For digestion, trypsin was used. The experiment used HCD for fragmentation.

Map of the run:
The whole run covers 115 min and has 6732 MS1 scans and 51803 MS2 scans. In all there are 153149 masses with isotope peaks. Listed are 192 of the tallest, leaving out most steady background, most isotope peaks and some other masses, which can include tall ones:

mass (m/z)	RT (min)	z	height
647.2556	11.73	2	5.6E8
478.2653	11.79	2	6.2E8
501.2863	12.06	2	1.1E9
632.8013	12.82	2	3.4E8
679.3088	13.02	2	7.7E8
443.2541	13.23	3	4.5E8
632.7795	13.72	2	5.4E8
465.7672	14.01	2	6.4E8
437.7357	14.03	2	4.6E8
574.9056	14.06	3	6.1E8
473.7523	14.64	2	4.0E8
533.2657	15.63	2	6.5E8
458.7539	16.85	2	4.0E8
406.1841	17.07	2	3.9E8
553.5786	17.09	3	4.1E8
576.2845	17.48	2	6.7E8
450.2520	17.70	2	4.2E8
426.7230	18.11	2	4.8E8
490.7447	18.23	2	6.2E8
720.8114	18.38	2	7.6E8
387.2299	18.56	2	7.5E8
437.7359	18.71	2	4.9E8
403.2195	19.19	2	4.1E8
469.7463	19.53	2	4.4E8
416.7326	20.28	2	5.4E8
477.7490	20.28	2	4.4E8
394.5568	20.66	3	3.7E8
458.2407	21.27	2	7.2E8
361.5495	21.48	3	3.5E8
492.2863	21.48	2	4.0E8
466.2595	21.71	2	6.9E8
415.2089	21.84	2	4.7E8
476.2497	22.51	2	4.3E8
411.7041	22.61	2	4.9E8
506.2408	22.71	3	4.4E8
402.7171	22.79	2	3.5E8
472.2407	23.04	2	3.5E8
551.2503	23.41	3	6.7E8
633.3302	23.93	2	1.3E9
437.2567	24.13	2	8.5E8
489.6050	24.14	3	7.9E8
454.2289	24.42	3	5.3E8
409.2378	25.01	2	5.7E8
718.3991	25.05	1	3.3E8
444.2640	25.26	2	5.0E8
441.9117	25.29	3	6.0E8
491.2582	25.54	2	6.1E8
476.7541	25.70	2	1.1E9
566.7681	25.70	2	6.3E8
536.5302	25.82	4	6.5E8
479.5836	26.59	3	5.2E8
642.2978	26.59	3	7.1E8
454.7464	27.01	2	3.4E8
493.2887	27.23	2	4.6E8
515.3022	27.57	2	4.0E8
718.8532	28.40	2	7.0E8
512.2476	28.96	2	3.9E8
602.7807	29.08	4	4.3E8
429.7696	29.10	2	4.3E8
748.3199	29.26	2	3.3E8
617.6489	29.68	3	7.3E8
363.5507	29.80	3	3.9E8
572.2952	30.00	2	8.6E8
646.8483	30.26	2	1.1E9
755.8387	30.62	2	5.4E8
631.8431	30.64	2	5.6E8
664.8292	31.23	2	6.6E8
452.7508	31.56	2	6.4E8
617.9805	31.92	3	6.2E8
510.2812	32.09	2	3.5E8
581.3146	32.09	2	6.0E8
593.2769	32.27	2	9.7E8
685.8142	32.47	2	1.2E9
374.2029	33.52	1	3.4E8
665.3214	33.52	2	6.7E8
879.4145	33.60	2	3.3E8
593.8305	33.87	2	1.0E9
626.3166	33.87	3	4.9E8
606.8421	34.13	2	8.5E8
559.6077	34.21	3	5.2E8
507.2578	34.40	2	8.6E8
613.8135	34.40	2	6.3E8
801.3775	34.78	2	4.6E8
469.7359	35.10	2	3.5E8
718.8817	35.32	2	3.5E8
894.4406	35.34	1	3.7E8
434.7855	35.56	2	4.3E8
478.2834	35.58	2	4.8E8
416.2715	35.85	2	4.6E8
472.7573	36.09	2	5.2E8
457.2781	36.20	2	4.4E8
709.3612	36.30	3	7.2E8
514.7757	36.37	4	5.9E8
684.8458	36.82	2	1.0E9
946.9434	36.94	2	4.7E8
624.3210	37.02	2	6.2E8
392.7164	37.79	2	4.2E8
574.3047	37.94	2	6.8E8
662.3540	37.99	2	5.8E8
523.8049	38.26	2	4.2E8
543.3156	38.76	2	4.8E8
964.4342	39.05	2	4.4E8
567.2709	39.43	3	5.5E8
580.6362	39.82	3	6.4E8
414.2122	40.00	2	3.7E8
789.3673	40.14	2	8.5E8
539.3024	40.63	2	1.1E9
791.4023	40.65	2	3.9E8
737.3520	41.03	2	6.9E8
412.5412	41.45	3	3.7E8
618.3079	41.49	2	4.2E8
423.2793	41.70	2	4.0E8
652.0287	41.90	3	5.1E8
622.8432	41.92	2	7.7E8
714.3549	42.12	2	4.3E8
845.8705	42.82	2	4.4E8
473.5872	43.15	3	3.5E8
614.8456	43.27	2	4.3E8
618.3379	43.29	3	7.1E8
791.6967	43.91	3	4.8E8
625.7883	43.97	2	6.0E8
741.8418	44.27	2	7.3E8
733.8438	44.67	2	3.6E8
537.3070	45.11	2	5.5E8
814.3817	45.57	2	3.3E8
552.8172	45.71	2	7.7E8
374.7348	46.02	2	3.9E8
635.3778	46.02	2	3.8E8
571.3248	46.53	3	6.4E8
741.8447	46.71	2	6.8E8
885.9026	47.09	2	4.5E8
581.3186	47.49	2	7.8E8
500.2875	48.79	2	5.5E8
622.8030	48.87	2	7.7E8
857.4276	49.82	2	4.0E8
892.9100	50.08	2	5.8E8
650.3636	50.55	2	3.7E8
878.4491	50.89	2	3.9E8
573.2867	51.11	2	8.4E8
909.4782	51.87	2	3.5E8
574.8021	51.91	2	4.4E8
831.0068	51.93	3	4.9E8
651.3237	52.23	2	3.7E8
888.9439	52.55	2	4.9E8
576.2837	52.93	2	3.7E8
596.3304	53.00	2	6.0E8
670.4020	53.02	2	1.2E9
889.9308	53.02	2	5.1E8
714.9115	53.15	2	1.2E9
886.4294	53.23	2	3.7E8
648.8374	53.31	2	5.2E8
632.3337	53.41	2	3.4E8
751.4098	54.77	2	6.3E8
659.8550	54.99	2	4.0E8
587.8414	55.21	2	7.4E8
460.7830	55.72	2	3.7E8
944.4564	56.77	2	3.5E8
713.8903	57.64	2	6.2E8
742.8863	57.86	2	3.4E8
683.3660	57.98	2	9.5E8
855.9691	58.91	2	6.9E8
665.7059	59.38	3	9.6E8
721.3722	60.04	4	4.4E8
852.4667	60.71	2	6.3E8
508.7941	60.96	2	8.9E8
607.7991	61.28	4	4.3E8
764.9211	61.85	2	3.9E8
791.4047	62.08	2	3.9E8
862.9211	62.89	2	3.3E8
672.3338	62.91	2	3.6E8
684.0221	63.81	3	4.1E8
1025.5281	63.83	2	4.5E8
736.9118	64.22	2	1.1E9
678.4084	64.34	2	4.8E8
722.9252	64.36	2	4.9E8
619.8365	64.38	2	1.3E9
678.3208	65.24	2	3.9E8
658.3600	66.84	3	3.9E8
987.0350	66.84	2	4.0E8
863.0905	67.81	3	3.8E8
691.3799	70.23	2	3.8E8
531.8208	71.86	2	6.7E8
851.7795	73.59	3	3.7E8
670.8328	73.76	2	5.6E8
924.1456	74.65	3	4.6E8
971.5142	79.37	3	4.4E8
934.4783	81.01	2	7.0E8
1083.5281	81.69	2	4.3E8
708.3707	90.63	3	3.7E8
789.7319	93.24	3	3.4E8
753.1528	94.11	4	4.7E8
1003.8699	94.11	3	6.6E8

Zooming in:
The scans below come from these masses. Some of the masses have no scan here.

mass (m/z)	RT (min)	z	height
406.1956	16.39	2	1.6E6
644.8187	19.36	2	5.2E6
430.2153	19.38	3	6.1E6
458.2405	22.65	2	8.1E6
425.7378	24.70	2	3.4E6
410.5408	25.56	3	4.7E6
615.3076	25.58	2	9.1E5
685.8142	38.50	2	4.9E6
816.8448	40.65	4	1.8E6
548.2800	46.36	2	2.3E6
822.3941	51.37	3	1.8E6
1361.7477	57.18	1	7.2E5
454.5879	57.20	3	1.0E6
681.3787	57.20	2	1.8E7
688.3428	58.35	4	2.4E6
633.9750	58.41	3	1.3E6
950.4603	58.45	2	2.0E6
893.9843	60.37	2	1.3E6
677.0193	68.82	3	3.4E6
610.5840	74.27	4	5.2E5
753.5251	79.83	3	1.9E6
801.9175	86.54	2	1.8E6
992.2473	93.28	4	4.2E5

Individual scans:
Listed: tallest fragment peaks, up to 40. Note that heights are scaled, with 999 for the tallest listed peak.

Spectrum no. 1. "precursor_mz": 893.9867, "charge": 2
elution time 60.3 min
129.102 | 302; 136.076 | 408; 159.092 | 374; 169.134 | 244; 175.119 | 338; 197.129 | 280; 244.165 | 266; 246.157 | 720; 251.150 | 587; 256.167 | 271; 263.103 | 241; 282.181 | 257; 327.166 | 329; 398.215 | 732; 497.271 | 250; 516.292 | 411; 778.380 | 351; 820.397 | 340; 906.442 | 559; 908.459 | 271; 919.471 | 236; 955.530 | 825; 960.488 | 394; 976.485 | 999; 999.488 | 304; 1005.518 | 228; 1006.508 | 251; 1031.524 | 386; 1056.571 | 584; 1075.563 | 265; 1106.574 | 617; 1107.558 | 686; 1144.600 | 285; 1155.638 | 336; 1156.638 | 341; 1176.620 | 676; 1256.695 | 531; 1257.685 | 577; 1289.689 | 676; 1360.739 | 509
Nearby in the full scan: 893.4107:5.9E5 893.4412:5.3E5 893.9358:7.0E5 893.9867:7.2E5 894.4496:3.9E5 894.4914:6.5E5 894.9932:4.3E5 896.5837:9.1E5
Peak assignments:
175.119: y1 +R
246.157: y2 +A
820.397: y7
919.471: y8 +V
976.485: y9 +G
1075.563: y10 +V
1176.620: y11 +T
1289.689: y12 +L
1360.739: y13 +A
197.129: b2 +VP
497.271: b5 +TQA
169.134: a2
256.167: int. VGV
327.166: int. PTQ
Suggested sequence: VPTQALTVGVQTVMDAR picked at isotope +1
Estimated probability: 0.99

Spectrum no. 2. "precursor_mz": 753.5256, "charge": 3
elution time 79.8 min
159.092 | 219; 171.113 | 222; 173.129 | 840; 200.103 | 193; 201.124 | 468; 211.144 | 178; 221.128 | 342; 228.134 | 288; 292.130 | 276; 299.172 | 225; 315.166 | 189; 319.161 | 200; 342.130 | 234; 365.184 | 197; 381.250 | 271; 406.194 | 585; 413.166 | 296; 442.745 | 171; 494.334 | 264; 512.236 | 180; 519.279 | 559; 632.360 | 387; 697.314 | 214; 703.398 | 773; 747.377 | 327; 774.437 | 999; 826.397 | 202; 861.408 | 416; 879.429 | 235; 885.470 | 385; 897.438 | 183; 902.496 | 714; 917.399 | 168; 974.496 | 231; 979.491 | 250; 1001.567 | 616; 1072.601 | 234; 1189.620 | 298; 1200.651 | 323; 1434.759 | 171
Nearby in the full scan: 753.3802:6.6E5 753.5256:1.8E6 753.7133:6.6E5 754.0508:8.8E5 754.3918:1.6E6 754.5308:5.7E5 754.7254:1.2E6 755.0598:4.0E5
Peak assignments: no ion series assigned
Suggested sequence: unidentified

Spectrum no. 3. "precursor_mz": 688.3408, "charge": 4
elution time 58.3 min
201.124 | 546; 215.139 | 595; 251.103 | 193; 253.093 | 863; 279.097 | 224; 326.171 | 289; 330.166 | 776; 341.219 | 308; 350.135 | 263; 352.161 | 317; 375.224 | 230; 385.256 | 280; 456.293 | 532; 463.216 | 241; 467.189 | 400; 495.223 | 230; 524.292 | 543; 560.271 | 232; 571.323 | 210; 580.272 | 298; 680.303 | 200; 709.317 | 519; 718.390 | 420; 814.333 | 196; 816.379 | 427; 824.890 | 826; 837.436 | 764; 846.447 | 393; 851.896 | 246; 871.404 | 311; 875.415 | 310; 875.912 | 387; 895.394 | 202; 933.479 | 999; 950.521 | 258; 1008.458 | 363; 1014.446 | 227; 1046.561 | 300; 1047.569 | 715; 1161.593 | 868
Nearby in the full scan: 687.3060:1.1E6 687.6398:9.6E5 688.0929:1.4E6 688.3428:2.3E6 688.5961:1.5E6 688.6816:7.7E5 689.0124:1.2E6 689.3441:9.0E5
Peak assignments:
375.224: y3 +VEK
837.436: y7
950.521: y8 +I
1047.569: y9 +P
524.292: y9²⁺
253.093: b2 +DH
352.161: b3 +V
467.189: b4 +D
580.272: b5 +L
709.317: b6 +E
895.394: b7 +W
816.379: b15²⁺
851.896: b16²⁺ +A
326.171: int. PID
350.135: int. DAY
463.216: int. IDAY
495.223: int. PPAND
560.271: int. PIDAY
Suggested sequence: DHVDLEWKPPANDGGAPIDAYIVEK picked at isotope +1
Estimated probability: 0.85

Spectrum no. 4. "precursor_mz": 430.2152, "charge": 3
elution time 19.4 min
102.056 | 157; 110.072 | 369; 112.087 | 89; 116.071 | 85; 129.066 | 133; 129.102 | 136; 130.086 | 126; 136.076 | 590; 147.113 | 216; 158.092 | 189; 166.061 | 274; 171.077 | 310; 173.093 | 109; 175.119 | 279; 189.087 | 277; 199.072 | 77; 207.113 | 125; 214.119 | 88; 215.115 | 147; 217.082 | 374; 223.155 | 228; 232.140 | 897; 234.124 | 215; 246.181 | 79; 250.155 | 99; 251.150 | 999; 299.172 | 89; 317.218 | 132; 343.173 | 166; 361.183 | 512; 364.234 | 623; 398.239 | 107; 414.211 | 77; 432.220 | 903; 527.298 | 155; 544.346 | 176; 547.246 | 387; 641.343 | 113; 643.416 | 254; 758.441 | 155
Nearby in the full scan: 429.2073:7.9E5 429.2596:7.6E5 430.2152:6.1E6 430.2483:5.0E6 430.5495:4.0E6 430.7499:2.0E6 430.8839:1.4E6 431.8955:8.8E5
Peak assignments:
175.119: y1 +R
232.140: y2 +G
361.183: y3 +E
432.220: y4 +A
547.246: y5 +D
251.150: b2 +IH
364.234: b3 +I
527.298: b4 +Y
641.343: b5 +N
158.092: y1-NH3
215.115: y2-NH3
343.173: y3-H2O
414.211: y4-H2O
223.155: a2
189.087: int. TD-CO
199.072: int. TD-H2O
217.082: int. TD
102.056: imm E
110.072: imm H
112.087: imm R-NH3
136.076: imm Y
Suggested sequence: IHIYNTDAEGR
Estimated probability: 0.99

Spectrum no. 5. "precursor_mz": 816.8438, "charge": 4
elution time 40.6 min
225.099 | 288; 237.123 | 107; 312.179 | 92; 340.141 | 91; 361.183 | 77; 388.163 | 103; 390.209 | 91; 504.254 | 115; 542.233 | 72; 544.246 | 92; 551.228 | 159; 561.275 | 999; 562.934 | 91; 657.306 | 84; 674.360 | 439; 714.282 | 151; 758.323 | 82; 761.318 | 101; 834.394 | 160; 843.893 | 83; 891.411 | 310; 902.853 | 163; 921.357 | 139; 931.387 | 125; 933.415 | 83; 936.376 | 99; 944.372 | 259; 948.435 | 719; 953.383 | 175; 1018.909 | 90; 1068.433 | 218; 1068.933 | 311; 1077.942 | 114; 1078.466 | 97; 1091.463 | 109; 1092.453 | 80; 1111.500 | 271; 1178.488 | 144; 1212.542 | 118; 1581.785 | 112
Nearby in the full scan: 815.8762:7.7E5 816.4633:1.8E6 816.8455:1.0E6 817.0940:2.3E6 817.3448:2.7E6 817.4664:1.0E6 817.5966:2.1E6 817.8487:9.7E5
Peak assignments:
390.209: y3 +TNR
504.254: y4 +N
561.275: y5 +G
674.360: y6 +L
834.394: y7 +C[+57.0215]
891.411: y8 +G
948.435: y9 +G
1111.500: y10 +Y
1212.542: y11 +T
225.099: b2 +HS
388.163: b3 +Y
551.228: b4 +Y
714.282: b5 +Y
1092.453: b8 +YNT
758.323: b12²⁺
902.853: b14²⁺ +C[+57.0215]E
953.383: b15²⁺ +T
544.246: y5-NH3
1078.466: y19-NH3²⁺
944.372: b15-H2O²⁺
1068.433: b17-H2O²⁺
1068.933: b17-NH3²⁺
1178.488: b19-H2O²⁺
Suggested sequence: HSYYYYNTASHQC[+57.0215]ETFTYGGC[+57.0215]LGNTNR
Estimated probability: 0.99

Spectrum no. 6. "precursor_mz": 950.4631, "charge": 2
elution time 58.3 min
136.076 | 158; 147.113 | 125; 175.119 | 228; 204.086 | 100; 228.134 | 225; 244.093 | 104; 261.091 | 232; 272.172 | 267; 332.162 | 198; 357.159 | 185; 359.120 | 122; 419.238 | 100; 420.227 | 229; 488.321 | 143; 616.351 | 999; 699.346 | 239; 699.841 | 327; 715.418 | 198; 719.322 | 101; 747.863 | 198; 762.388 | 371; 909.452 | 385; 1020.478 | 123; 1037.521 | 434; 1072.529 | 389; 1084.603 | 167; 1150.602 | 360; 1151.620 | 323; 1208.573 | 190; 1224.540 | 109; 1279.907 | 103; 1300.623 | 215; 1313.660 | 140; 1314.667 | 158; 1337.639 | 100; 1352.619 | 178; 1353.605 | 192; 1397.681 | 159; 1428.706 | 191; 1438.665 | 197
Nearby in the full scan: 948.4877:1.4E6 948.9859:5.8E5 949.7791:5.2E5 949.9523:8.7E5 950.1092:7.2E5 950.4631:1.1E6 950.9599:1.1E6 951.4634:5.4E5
Peak assignments:
175.119: y1 +R
272.172: y2 +P
419.238: y3 +F
762.388: y7
909.452: y8 +F
1037.521: y9 +Q
1150.602: y10 +L
1313.660: y11 +Y
1428.706: y12 +D
228.134: b2 +LN
1020.478: y9-NH3
359.120: int. NED
136.076: imm Y
1314.667: y11 iso1
Suggested sequence: LNNEDYLQFGNATFPR picked at isotope +1
Estimated probability: 0.90

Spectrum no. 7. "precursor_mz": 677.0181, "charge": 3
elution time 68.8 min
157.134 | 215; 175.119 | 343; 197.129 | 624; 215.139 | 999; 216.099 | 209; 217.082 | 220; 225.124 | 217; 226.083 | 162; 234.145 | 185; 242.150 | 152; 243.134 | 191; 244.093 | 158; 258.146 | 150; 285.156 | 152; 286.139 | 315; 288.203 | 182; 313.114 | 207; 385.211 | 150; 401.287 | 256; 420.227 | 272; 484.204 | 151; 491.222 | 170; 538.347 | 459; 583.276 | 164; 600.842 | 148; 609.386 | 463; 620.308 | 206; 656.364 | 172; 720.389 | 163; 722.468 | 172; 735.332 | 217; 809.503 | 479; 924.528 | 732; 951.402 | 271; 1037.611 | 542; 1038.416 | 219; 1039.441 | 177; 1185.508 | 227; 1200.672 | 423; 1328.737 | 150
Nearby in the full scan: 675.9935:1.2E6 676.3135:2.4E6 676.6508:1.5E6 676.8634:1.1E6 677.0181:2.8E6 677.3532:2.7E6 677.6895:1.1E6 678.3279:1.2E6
Peak assignments:
175.119: y1 +R
288.203: y2 +I
401.287: y3 +L
538.347: y4 +H
609.386: y5 +A
722.468: y6 +L
809.503: y7 +S
924.528: y8 +D
1037.611: y9 +L
1200.672: y10 +Y
600.842: y10²⁺
1328.737: y11 +Q
243.134: b2 +EI
656.364: y11-NH3²⁺
720.389: y12-NH3²⁺
225.124: b2-H2O
215.139: a2
216.099: int. SQ
226.083: int. EN-H2O
244.093: int. EN
Suggested sequence: EIENSQQYLDSLAHLIR
Estimated probability: 0.99

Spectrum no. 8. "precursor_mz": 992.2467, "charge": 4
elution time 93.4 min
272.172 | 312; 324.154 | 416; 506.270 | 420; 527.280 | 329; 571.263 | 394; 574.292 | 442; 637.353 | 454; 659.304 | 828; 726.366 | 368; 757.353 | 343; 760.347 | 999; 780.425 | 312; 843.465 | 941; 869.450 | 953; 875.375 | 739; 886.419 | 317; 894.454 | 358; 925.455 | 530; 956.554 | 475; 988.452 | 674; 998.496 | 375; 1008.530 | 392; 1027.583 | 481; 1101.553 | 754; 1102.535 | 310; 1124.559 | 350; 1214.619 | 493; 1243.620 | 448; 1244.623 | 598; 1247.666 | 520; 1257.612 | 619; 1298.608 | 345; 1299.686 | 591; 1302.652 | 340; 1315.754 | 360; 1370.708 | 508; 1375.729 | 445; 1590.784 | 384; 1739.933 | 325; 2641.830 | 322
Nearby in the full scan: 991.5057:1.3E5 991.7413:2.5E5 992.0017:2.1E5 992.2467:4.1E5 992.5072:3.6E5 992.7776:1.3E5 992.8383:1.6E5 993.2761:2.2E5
Peak assignments:
659.304: y6
760.347: y7 +T
875.375: y8 +D
988.452: y9 +I
1101.553: y10 +L
1214.619: y11 +L
869.450: y16²⁺
1243.620: b11
324.154: int. PPE
527.280: int. PLSTQ
637.353: int. PPESIL
1244.623: b11 iso1
Suggested sequence: IISLDPNDMLMPLSTQSLPC[+57.0215]PPESILLIDTPNEDGK picked at isotope +2
Estimated probability: 0.35
Other possibilities: IISLDPNDMLMPLSTQ[+0.9840]SLPC[+57.0215]PPESILLIDTPNEDGK picked at isotope +1 (0.15); IISLDPN[+0.9840]DMLMPLSTQSLPC[+57.0215]PPESILLIDTPNEDGK picked at isotope +1 (0.10)
Either deamidation, or the instrument picked a heavier isotope.

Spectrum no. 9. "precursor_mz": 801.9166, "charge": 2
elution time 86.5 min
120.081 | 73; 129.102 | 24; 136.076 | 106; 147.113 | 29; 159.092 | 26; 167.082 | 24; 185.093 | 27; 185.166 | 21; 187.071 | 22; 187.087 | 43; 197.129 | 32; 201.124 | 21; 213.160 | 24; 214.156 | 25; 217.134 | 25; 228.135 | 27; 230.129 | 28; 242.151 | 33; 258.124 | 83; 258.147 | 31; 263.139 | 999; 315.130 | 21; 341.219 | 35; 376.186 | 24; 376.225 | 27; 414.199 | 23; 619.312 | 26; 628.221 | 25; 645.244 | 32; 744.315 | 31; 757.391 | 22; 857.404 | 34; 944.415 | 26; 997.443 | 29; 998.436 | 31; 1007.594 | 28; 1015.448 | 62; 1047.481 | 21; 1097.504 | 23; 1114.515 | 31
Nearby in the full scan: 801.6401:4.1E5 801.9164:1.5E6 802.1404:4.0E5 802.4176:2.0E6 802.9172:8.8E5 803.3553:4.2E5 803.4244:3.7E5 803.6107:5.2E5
Peak assignments:
263.139: y2 +PF
376.225: y3 +I
258.124: b2 +AW
944.415: b9
1015.448: b10 +A
1114.515: b11 +V
997.443: b10-H2O
1097.504: b11-NH3
230.129: a2
185.166: int. VL-CO
187.071: int. DA
213.160: int. VL
228.135: int. GAV
315.130: int. DAGA
341.219: int. GAVL
120.081: imm F
159.092: imm W
Suggested sequence: AWIDTNDAGAVLIPF
Estimated probability: 0.80

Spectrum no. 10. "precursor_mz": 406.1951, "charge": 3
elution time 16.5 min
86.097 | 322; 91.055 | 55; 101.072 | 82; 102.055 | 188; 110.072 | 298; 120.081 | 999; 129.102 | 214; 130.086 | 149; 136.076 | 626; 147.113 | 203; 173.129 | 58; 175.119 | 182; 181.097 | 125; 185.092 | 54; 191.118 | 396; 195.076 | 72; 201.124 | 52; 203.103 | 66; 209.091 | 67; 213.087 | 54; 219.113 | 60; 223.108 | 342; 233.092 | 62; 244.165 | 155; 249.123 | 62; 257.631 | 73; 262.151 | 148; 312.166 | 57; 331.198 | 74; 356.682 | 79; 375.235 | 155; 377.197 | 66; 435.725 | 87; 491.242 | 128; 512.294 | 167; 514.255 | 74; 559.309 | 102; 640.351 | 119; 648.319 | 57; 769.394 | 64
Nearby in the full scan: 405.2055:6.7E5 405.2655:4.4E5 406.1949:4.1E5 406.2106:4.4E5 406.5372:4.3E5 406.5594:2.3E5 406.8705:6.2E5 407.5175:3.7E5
Peak assignments:
175.119: y1 +R
377.197: y3 +AM
514.255: y4 +H
257.631: y4²⁺
356.682: y6²⁺ +PT
209.091: b2-H2O
102.055: a1
110.072: imm H
136.076: imm Y
Suggested sequence: EPYNPTHAMR picked at isotope +1
Estimated probability: 0.60

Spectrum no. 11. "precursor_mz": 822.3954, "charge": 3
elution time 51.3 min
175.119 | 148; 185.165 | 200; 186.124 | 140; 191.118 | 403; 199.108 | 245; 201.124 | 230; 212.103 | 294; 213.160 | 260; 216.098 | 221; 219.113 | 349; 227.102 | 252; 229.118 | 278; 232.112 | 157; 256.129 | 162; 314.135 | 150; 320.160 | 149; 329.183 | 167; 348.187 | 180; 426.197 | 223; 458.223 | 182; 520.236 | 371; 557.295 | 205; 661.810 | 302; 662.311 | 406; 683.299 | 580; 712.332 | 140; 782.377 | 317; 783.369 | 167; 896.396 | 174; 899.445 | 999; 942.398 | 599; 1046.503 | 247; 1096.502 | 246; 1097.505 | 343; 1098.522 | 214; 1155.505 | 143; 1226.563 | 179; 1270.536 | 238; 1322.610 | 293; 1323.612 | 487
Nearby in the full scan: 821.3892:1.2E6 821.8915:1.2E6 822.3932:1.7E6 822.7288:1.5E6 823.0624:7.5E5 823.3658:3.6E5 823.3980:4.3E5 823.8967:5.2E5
Peak assignments:
348.187: y3 +SNK
232.112: y4²⁺ +D
520.236: y5 +G
683.299: y6 +Y
782.377: y7 +V
942.398: y8 +C[+57.0215]
1155.505: y10 +NV
1270.536: y11 +D
229.118: b2 +VE
557.295: b5 +TNL
426.197: b4-H2O
201.124: a2
320.160: int. VYG
329.183: int. TNL
458.223: int. ETNL
Suggested sequence: VETNLLTNPNVDNVC[+57.0215]VYGDSNK
Estimated probability: 0.90

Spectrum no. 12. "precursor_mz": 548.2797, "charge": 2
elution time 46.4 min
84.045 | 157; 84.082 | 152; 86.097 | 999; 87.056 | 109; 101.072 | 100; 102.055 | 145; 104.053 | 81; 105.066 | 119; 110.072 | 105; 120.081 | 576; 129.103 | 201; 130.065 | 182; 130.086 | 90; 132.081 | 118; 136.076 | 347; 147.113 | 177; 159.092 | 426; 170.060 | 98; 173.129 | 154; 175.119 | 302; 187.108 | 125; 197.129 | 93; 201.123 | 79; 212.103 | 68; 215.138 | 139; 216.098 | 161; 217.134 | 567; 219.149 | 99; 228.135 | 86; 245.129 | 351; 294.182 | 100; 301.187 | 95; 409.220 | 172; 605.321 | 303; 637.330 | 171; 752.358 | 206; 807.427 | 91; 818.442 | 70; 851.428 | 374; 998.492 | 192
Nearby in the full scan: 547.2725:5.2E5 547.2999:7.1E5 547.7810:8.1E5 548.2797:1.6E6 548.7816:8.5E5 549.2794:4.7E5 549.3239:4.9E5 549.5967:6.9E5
Peak assignments:
175.119: y1 +R
409.220: y3 +YA
637.330: y5 +LD
752.358: y6 +D
851.428: y7 +V
998.492: y8 +F
245.129: b2 +PF
217.134: a2
86.097: imm L/I
120.081: imm F
136.076: imm Y
Suggested sequence: PFVDLDYAR
Estimated probability: 0.99

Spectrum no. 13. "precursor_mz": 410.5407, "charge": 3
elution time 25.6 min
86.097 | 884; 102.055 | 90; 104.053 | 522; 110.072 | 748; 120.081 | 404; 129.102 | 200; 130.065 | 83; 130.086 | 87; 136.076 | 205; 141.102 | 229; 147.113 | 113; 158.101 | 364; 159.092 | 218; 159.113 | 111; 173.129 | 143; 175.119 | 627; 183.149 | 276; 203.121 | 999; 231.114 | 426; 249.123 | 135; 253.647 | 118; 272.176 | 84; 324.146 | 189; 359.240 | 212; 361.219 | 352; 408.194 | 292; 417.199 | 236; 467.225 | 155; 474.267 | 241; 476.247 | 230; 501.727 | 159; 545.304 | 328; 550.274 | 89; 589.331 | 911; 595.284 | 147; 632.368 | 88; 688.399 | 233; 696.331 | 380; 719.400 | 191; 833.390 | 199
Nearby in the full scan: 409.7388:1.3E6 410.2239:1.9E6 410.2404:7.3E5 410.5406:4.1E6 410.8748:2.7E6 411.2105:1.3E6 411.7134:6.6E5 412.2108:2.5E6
Peak assignments:
175.119: y1 +R
467.225: y3 +YE
595.284: y4 +Q
696.331: y5 +T
833.390: y6 +H
417.199: y6²⁺
408.194: y6-H2O²⁺
501.727: y7-NH3²⁺
183.149: a2
86.097: imm L/I
102.055: imm E
110.072: imm H
136.076: imm Y
159.092: imm W
Suggested sequence: PLWHTQYER
Estimated probability: 0.99

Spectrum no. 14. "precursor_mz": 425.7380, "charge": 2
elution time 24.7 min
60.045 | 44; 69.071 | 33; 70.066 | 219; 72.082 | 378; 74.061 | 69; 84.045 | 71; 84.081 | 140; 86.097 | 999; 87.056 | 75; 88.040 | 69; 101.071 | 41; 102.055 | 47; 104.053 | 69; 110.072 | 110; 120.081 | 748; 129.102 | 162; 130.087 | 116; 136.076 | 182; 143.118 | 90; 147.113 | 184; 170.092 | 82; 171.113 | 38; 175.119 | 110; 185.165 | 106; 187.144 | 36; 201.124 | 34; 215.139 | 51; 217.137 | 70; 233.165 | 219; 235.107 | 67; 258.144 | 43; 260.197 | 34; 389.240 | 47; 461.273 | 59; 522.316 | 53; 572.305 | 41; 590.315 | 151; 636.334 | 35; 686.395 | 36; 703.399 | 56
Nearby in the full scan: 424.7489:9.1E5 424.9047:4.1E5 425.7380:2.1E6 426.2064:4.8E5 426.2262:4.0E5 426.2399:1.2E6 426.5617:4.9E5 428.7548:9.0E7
Peak assignments:
147.113: y1 +K
260.197: y2 +I
461.273: y5 +GSG
590.315: y6 +E
703.399: y7 +L
129.102: y1-H2O
130.087: y1-NH3
572.305: y6-H2O
233.165: a2
143.118: int. GI-CO
171.113: int. GI
258.144: int. SGI
60.045: imm S
84.045: imm E-H2O
84.081: imm K-NH3
86.097: imm L/I
102.055: imm E
120.081: imm F
Suggested sequence: FLEGSGIK
Estimated probability: 0.90

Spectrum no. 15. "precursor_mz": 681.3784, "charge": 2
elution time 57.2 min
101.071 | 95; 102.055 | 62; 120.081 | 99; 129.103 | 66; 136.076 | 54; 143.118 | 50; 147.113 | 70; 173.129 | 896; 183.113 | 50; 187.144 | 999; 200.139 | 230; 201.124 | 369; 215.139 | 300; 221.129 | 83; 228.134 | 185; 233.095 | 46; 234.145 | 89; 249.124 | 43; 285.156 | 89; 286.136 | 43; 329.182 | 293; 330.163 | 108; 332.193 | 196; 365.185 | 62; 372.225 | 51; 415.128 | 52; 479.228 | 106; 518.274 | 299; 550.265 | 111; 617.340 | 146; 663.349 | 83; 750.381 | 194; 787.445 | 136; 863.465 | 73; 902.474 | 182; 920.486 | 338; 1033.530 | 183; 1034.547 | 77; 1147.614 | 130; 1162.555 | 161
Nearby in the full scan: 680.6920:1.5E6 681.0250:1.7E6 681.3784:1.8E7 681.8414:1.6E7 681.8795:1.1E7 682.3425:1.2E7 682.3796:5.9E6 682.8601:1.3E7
Peak assignments:
147.113: y1 +K
234.145: y2 +S
365.185: y3 +M
479.228: y4 +N
550.265: y5 +A
663.349: y6 +L
750.381: y7 +S
863.465: y8 +L
920.486: y9 +G
1147.614: y11 +NL
215.139: b2 +TI
329.182: b3 +N
129.103: y1-H2O
902.474: y9-H2O
187.144: a2
200.139: int. IN-CO
228.134: int. IN
285.156: int. NLG
Suggested sequence: TINLGLSLANMSK
Estimated probability: 0.99
Another precursor seems to contribute: SIEMDGLVWGGAK (2+, m/z 681.84): b2 201.124, y4 332.193, y5 518.274, y6 617.340, y8 787.445, y11 1162.555

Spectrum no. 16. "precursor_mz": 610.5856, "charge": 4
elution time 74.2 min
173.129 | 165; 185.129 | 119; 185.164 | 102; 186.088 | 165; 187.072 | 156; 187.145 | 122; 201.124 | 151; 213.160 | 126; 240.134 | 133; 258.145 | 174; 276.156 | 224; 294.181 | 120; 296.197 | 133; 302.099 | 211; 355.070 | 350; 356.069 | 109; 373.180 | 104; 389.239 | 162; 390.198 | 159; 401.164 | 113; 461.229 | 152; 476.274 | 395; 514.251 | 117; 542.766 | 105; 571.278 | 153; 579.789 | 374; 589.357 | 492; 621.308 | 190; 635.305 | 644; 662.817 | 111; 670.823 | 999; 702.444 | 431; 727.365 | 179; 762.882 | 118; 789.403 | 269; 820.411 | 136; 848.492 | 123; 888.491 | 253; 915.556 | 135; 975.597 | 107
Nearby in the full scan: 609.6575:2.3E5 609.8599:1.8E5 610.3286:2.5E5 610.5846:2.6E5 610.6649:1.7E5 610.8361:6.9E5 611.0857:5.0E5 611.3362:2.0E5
Peak assignments:
276.156: y2 +EK
389.239: y3 +I
476.274: y4 +S
589.357: y5 +I
702.444: y6 +L
915.556: y8 +NV
185.129: b2 +LA
820.411: b7
461.229: b8²⁺ +T
542.766: b9²⁺ +Y
571.278: b10²⁺ +G
635.305: b11²⁺ +Q
670.823: b12²⁺ +A
727.365: b13²⁺ +L
762.882: b14²⁺ +A
258.145: y2-H2O
173.129: int. IS-CO
185.164: int. VL-CO
186.088: int. GQ
201.124: int. IS
213.160: int. VL
Suggested sequence: LAVHFHDTYGQALANVLISIEK
Estimated probability: 0.99

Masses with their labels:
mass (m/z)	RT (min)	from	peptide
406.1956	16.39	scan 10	EPYNPTHAMR picked at isotope +1 (uncertain)
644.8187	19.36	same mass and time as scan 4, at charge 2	IHIYNTDAEGR
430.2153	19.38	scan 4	IHIYNTDAEGR
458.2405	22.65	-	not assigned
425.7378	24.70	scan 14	FLEGSGIK
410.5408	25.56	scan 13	PLWHTQYER
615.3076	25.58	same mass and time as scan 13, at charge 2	PLWHTQYER
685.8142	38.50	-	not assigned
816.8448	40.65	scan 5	HSYYYYNTASHQC[+57.0215]ETFTYGGC[+57.0215]LGNTNR
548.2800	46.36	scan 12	PFVDLDYAR
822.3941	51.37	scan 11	VETNLLTNPNVDNVC[+57.0215]VYGDSNK
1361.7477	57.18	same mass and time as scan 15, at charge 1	TINLGLSLANMSK
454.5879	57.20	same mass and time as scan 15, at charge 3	TINLGLSLANMSK
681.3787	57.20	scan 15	TINLGLSLANMSK
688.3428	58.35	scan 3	DHVDLEWKPPANDGGAPIDAYIVEK picked at isotope +1
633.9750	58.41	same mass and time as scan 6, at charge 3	LNNEDYLQFGNATFPR picked at isotope +1
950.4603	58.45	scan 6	LNNEDYLQFGNATFPR picked at isotope +1
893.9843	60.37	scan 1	VPTQALTVGVQTVMDAR picked at isotope +1
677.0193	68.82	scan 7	EIENSQQYLDSLAHLIR
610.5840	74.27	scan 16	LAVHFHDTYGQALANVLISIEK
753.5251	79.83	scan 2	not assigned
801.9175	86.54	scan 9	AWIDTNDAGAVLIPF (uncertain)
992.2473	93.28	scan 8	IISLDPNDMLMPLSTQSLPC[+57.0215]PPESILLIDTPNEDGK picked at isotope +2 (only a guess)